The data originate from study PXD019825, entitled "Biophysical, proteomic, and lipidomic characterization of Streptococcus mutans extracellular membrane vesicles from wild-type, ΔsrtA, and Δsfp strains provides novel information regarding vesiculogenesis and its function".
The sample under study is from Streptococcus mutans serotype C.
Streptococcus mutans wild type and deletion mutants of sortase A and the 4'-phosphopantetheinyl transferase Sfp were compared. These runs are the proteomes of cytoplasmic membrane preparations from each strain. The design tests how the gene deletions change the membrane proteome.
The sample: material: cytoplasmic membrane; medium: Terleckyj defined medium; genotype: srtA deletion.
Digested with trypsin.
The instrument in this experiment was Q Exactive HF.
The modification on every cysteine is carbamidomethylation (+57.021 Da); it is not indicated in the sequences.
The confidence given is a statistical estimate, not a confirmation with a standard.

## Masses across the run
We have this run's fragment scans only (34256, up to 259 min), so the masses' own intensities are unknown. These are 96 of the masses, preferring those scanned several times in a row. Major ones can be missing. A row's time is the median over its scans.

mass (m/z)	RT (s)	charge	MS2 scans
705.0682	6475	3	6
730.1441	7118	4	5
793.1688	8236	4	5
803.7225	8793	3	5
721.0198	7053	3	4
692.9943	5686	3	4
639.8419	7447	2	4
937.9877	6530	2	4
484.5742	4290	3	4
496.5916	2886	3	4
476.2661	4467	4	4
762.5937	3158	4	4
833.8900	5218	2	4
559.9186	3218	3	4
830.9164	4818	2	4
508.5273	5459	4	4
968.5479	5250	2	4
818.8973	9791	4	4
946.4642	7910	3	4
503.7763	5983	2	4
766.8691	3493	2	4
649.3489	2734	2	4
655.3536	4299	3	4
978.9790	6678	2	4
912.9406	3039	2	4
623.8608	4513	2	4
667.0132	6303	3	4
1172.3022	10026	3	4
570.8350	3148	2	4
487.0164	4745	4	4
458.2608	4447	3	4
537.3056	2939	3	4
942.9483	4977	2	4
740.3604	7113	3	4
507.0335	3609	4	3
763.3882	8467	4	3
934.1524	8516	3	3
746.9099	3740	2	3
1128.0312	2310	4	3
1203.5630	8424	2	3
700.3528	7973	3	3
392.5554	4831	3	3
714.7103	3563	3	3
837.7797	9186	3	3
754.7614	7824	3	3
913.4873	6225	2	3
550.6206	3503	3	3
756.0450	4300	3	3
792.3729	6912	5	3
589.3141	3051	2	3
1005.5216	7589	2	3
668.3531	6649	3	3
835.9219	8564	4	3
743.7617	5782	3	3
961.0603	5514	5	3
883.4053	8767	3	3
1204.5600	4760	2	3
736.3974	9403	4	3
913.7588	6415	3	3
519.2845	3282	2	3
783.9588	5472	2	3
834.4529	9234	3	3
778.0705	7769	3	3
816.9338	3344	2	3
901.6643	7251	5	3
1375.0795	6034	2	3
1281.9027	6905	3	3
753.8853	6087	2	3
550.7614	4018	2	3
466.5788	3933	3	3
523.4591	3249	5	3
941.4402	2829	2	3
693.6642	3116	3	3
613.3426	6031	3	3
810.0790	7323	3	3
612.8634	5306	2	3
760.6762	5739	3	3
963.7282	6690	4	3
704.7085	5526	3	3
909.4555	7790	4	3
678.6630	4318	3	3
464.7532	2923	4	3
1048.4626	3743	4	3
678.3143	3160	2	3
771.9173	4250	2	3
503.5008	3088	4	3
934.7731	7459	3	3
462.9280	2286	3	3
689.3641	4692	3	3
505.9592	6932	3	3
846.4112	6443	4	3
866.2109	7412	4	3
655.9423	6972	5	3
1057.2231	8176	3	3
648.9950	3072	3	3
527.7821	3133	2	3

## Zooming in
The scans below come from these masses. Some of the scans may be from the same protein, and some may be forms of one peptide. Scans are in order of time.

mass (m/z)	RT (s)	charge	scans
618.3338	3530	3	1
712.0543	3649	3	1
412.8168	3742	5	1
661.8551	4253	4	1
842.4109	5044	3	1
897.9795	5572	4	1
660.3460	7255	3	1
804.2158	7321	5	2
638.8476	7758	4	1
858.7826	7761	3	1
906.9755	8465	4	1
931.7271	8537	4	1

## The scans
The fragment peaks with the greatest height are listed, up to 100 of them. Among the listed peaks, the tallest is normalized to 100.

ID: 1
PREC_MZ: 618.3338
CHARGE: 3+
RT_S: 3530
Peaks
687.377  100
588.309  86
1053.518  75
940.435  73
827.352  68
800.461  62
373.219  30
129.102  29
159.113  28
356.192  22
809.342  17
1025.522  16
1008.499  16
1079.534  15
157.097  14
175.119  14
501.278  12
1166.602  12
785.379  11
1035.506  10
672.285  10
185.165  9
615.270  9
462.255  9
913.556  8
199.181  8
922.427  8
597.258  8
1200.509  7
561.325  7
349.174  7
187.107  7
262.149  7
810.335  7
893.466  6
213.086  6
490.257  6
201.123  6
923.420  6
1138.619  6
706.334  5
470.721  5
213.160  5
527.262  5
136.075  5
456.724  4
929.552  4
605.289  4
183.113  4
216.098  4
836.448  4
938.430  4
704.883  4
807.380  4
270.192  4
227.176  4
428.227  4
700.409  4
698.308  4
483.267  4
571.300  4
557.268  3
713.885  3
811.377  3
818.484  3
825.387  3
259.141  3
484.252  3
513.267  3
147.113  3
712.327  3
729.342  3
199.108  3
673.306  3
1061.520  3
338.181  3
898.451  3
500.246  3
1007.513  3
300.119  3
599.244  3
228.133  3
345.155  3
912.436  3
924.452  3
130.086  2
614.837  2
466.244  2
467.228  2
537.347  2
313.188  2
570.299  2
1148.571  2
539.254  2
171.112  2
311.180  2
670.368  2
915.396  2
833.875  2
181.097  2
Fragment assignments: 175.119: y1; 373.219: y3; 501.278: y4; 588.309: y5; 687.377: y6; 800.461: y7; 500.246: b4; 615.270: b5; 712.327: b6; 827.352: b7; 940.435: b8; 470.721: b8++; 1053.518: b9; 527.262: b9++; 1166.602: b10; 259.141: y2-NH3; 356.192: y3-NH3; 483.267: y4-H2O; 484.252: y4-NH3; 570.299: y5-H2O; 597.258: b5-H2O; 809.342: b7-H2O; 922.427: b8-H2O; 1035.506: b9-H2O; 201.123: a2; 912.436: a8; 1025.522: a9; 159.113: internal VS-CO; 171.112: internal PT-CO; 181.097: internal PT-H2O; 185.165: internal IV-CO; 187.107: internal VS; 199.108: internal PT; 199.181: internal LL-CO; 213.086: internal DP; 213.160: internal IV; 216.098: internal SQ; 227.176: internal LL
Best match: EVDRDPDLLIVSQPTR (very likely, 90%)
Apparently also in the isolation window: RLPIGYTKPDSPTFIIDESGHK/4 at m/z 618.58, with 147.113: y1; 270.192: b2; 428.227: y4; 537.347: b5; 557.268: y5; 700.409: b6; 785.379: y7; 929.552: b8

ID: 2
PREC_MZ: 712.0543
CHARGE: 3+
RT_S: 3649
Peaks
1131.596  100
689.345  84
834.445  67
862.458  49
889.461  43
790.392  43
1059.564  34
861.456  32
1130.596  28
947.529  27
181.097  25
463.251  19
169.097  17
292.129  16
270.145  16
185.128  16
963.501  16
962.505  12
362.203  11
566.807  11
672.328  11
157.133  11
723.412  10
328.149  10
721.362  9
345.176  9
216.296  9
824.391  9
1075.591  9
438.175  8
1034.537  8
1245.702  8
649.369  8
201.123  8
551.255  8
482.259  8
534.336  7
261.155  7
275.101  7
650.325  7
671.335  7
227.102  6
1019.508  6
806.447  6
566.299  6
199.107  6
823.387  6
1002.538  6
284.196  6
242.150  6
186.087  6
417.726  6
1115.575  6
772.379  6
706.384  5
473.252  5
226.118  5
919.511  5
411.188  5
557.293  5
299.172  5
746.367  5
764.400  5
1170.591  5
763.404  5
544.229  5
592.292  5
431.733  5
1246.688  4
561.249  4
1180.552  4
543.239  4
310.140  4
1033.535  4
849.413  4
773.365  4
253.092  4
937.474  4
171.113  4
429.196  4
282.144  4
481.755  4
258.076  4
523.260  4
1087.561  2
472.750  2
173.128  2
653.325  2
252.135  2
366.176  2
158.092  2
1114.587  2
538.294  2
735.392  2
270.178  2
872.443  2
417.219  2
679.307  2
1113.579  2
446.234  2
Fragment assignments: 261.155: y2; 362.203: y3; 463.251: y4; 592.292: y5; 689.345: y6; 345.176: y6++; 790.392: y7; 889.461: y8; 1002.538: y9; 1059.564: y10; 185.128: b2; 284.196: b3; 534.336: b5; 649.369: b6; 706.384: b7; 834.445: b8; 417.726: b8++; 947.529: b9; 1075.591: b10; 538.294: b10++; 566.807: b11++; 1245.702: b12; 723.412: b14++; 671.335: y6-H2O; 772.379: y7-H2O; 773.365: y7-NH3; 872.443: y8-NH3; 1170.591: y11-NH3; 1114.587: b11-H2O; 1115.575: b11-NH3; 157.133: a2; 806.447: a8; 158.092: internal GQ-CO; 171.113: internal AV; 173.128: internal VT-CO; 181.097: internal TP-H2O; 186.087: internal GQ; 199.107: internal TP; 201.123: internal VT; 227.102: internal PE; 242.150: internal QI; 253.092: internal HD; 299.172: internal GQI; 310.140: internal TPE-H2O; 328.149: internal TPE; 366.176: internal IHD; 429.196: internal TPET; 438.175: internal HDGQ; 543.239: internal PETTN
Best match: IAVIHDGQIQGIVTPETTNK (near certain, 99%)
Apparently also in the isolation window: YQPATPSFLNAGR/2 at m/z 711.36, with 292.129: b2; 417.219: y4; 764.400: y7; 861.456: y8; 962.505: y9; 1033.535: y10; 1130.596: y11

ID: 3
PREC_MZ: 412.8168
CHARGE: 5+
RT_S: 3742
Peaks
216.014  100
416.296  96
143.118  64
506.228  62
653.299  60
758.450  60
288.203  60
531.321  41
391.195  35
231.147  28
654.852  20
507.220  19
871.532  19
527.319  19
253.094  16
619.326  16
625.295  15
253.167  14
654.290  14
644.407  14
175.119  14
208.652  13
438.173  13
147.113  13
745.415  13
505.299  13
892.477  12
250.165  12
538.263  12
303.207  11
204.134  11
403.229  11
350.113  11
Fragment assignments: 147.113: y1; 416.296: y3; 208.652: y3++; 531.321: y4; 644.407: y5; 758.450: y6; 871.532: y7; 619.326: y10++; 654.852: y11++; 391.195: b3; 506.228: b4; 653.299: b5; 625.295: a5; 253.094: internal DH; 438.173: internal ANDH
Best match: KFDDFVANDHINLDLRK (near certain, 99%)

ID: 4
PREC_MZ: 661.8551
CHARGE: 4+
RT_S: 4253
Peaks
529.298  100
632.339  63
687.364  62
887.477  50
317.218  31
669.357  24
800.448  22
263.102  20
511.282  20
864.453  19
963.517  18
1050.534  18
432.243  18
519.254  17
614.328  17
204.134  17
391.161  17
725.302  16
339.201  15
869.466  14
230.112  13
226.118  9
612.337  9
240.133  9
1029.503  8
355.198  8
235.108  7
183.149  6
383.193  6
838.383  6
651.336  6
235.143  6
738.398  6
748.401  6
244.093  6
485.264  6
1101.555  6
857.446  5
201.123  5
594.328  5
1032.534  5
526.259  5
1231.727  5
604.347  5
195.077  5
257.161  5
Fragment assignments: 317.218: y3; 432.243: y4; 529.298: y5; 687.364: y7; 800.448: y8; 887.477: y9; 1050.534: y10; 263.102: b2; 391.161: b3; 519.254: b4; 632.339: b5; 857.446: b7; 1029.503: b9; 748.401: b13++; 738.398: b20+++; 612.337: y6-H2O; 669.357: y7-H2O; 869.466: y9-H2O; 1032.534: y10-H2O; 614.328: b5-H2O; 235.108: a2; 604.347: a5; 201.123: internal SL; 226.118: internal PQ; 244.093: internal DQ; 257.161: internal QK; 339.201: internal LPQ; 383.193: internal PN(+0.98)GL; 526.259: internal PQGDK
Best match: FDQKLPQGDKPLQVYSLGTPN(+0.98)GLK (near certain, 98%)

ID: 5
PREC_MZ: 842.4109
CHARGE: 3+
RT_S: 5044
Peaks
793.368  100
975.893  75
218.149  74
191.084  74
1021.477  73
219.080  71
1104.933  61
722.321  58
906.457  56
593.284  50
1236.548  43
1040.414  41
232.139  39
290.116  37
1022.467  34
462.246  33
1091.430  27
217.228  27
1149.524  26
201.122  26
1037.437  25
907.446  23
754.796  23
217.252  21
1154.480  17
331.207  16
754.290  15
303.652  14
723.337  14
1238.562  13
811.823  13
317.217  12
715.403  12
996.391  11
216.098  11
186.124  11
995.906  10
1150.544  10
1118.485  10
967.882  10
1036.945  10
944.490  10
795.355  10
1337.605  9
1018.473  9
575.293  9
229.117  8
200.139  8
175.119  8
Fragment assignments: 175.119: y1; 232.139: y2; 331.207: y3; 462.246: y4; 593.284: y5; 722.321: y6; 793.368: y7; 906.457: y8; 1021.477: y9; 1149.524: y10; 1236.548: y11; 1337.605: y12; 186.124: b2; 715.403: b7
Best match: GKSIETVEVSGTTSQDLAEMMVGR (near certain, 99%)

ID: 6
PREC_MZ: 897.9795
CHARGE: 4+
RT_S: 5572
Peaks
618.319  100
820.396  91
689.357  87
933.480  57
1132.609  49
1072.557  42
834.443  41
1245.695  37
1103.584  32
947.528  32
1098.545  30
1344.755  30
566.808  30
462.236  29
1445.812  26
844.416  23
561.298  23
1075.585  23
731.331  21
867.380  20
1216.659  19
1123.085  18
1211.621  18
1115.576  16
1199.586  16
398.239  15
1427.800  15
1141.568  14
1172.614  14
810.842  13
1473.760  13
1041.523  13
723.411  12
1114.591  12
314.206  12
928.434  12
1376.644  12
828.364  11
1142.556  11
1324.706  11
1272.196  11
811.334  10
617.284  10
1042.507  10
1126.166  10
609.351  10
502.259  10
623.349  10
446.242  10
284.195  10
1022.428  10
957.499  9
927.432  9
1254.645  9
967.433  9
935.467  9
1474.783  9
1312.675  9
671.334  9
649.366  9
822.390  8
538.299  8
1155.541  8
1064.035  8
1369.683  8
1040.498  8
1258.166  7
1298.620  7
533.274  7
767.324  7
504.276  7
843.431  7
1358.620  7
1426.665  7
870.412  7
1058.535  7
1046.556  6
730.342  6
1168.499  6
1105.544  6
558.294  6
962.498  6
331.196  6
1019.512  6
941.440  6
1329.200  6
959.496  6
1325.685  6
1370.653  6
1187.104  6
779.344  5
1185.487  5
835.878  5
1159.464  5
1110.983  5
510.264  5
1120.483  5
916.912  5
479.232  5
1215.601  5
Against scan 2, the neutral mass is about 1454.75 Da heavier. Shared peaks include that scan's b6, b8, b9, b10, b10++, b11++, b12 and b14++. Shifted by that mass, divided by the ion's charge: that scan's y6++ to 1072.557 (y20++ here).
Fragment assignments: 504.276: y4; 561.298: y5; 618.319: y6; 689.357: y7; 820.396: y8; 933.480: y9; 1046.556: y10; 1103.584: y11; 1216.659: y12; 1473.760: y14; 959.496: y18++; 1072.557: y20++; 1123.085: y21++; 1172.614: y22++; 284.195: b3; 649.366: b6; 834.443: b8; 947.528: b9; 1075.585: b10; 538.299: b10++; 1132.609: b11; 566.808: b11++; 1245.695: b12; 623.349: b12++; 1344.755: b13; 1445.812: b14; 723.411: b14++; 1187.104: b22++; 1064.035: y20-NH3++; 1312.675: y25-H2O++; 1114.591: b11-H2O; 1115.576: b11-NH3; 558.294: b11-NH3++; 1427.800: b14-H2O; 314.206: internal IVT; 398.239: internal QGIV; 671.334: internal PETTNK
Best match: IAVIHDGQIQGIVTPETTNKQELGILMAGGSIER (near certain, 99%)

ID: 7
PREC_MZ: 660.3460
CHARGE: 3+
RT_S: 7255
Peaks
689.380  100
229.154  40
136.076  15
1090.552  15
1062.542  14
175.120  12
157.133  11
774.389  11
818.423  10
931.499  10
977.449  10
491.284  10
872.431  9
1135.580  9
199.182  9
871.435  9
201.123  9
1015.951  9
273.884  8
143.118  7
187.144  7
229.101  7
Fragment assignments: 491.284: y5; 689.380: y7; 818.423: y8; 931.499: y9; 871.435: b9-CH4SO; 872.431: b9-CH4SO M+1
Best match: STLM(+15.99)NMLAGLLEPTSGSIK (long shot, 35%); STLMNM(+15.99)LAGLLEPTSGSIK (long shot, 25%); anything else (toss-up, 40%)

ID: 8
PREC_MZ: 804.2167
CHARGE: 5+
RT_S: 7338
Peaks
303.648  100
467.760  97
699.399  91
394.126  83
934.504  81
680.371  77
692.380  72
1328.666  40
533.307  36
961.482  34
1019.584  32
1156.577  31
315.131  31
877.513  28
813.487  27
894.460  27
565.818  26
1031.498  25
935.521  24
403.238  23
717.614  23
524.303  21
Fragment assignments: 894.460: y8; 692.380: b6; 403.238: b7++; 934.504: b8; 467.760: b8++; 524.303: b9++; 565.818: b10-H2O++; 315.131: internal AEN
Best match: HRDGLILELTMAENLALQTYYKDPLSHNGVLNYSK (toss-up, 60%); anything else (toss-up, 40%)

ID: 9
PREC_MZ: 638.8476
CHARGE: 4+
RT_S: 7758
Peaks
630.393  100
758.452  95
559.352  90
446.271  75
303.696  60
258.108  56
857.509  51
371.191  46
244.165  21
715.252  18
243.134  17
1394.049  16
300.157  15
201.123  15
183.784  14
Fragment assignments: 446.271: y4; 559.352: y5; 630.393: y6; 758.452: y7; 857.509: y8; 258.108: b3; 371.191: b4; 243.134: internal EI; 300.157: internal GEI
Best match: AGEIIGIAGIDGNGQSELVQAITGLR (very likely, 90%)

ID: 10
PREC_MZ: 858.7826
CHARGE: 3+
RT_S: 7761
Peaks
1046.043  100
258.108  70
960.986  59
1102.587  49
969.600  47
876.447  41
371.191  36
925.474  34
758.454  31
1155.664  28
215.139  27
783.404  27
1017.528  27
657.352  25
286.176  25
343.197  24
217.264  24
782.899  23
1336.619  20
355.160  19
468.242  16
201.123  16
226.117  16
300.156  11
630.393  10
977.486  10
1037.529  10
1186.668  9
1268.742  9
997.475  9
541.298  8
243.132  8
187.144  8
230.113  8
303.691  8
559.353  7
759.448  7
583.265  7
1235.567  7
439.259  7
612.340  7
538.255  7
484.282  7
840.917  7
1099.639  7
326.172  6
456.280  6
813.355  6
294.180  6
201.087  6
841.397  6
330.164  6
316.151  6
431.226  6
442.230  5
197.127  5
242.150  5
Fragment assignments: 559.353: y5; 630.393: y6; 758.454: y7; 1099.639: y10; 1186.668: y11; 925.474: y18++; 960.986: y19++; 1017.528: y20++; 1046.043: y21++; 1102.587: y22++; 258.108: b3; 371.191: b4; 484.282: b5; 541.298: b6; 1037.529: y21-NH3++; 230.113: a3; 343.197: a4; 456.280: a5; 187.144: internal IT-CO; 197.127: internal IT-H2O; 215.139: internal IT; 242.150: internal GIA; 243.132: internal EI; 286.176: internal AIT; 300.156: internal GEI; 330.164: internal SEL
Best match: AGEIIGIAGIDGNGQSELVQAITGLR and a sodium ion in place of a proton (+21.982 Da), position not fixed by the fragments (toss-up, 40%); anything else (toss-up, 60%)

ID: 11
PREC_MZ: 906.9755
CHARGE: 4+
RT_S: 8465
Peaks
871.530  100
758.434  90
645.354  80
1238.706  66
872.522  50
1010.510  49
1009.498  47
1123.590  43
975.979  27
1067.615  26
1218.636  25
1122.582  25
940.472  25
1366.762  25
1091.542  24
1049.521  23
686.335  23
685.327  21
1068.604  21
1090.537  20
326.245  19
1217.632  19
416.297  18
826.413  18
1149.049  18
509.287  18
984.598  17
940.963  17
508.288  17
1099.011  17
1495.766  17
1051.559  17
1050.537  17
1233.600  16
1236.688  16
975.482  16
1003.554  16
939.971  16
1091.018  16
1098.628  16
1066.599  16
Fragment assignments: 645.354: y6; 758.434: y7; 871.530: y8; 984.598: y9; 1122.582: b11; 939.971: b17++; 975.482: b18++; 1090.537: b20-H2O++; 1091.018: b20-NH3++; 940.472: b17++ M+1; 975.979: b18++ M+1
Best match: SAQLGIGMVHQHFMLVEAFTVTENIILGNEVVK (toss-up, 60%); anything else (toss-up, 40%)

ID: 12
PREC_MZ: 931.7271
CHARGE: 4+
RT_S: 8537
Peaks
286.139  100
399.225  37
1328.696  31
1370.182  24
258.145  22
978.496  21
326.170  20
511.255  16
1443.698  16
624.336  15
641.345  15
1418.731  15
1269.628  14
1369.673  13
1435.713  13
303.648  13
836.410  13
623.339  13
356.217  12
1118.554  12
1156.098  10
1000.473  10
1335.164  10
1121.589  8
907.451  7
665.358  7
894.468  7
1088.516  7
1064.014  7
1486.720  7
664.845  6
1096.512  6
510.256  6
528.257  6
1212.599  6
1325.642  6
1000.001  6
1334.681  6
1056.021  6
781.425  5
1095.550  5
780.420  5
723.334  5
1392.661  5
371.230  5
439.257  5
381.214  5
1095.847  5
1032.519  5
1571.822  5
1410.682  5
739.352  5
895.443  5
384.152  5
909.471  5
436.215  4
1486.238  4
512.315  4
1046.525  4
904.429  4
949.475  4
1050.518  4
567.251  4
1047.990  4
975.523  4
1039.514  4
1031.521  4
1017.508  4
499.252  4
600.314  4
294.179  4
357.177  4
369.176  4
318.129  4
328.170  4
Fragment assignments: 511.255: y4; 624.336: y5; 780.420: y7; 894.468: y8; 1031.521: y9; 1118.554: y10; 1328.696: y12; 664.845: y12++; 1443.698: y13; 1571.822: y14; 949.475: y16++; 1000.001: y17++; 1064.014: y18++; 1156.098: y20++; 1269.628: y22++; 1369.673: y24++; 286.139: b3; 399.225: b4; 512.315: b5; 641.345: b6; 1325.642: y23-NH3++; 381.214: b4-H2O; 623.339: b6-H2O; 258.145: a3; 371.230: a4; 326.170: internal DPL; 356.217: internal ILE; 357.177: internal ENL; 781.425: y7 M+1; 1032.519: y9 M+1; 1370.182: y24++ M+1
Best match: DGLILELTMAENLALQTYYKDPLSHNGVLNYSK (near certain, 99%)

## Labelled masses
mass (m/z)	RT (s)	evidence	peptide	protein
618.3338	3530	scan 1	EVDRDPDLLIVSQPTR	ABC transporter ATP-binding protein (A0AAX1K4I4)
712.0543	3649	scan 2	IAVIHDGQIQGIVTPETTNK	ABC transporter ATP-binding protein (A0AAX1K4I4)
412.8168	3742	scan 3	KFDDFVANDHINLDLRK	ABC transporter ATP-binding protein (A0AAX1K4I4)
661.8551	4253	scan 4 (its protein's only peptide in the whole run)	FDQKLPQGDKPLQVYSLGTPN(+0.98)GLK	SMU_1296 (rests on one peptide)
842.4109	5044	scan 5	GKSIETVEVSGTTSQDLAEMMVGR	ABC transporter ATP-binding protein (A0AAX1K4I4)
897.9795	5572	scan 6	IAVIHDGQIQGIVTPETTNKQELGILMAGGSIER	a variant or close relative of ABC transporter ATP-binding protein (A0AAX1K4I4)
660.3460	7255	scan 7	STLM(+15.99)NMLAGLLEPTSGSIK (only a guess)	ABC transporter ATP-binding protein (A0AAX1K4I4), if the peptide is right
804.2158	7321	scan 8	HRDGLILELTMAENLALQTYYKDPLSHNGVLNYSK (uncertain)	ABC transporter ATP-binding protein (A0AAX1K4I4), if the peptide is right
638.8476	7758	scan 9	AGEIIGIAGIDGNGQSELVQAITGLR	ABC transporter ATP-binding protein (A0AAX1K4I4)
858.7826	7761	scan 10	AGEIIGIAGIDGNGQSELVQAITGLR + a sodium ion in place of a proton (+21.982 Da) (site open) (only a guess)	ABC transporter ATP-binding protein (A0AAX1K4I4), if the peptide is right
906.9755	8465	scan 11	SAQLGIGMVHQHFMLVEAFTVTENIILGNEVVK (uncertain)	ABC transporter ATP-binding protein (A0AAX1K4I4), if the peptide is right
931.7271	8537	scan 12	DGLILELTMAENLALQTYYKDPLSHNGVLNYSK	ABC transporter ATP-binding protein (A0AAX1K4I4)

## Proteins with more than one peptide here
- Scans 1, 2, 3, 5, 6, 9 and 12: 7 peptides of ABC transporter ATP-binding protein (IGS65_002670, A0AAX1K4I4) or of its close relatives. Scans 7, 8, 10 and 11 may belong here too.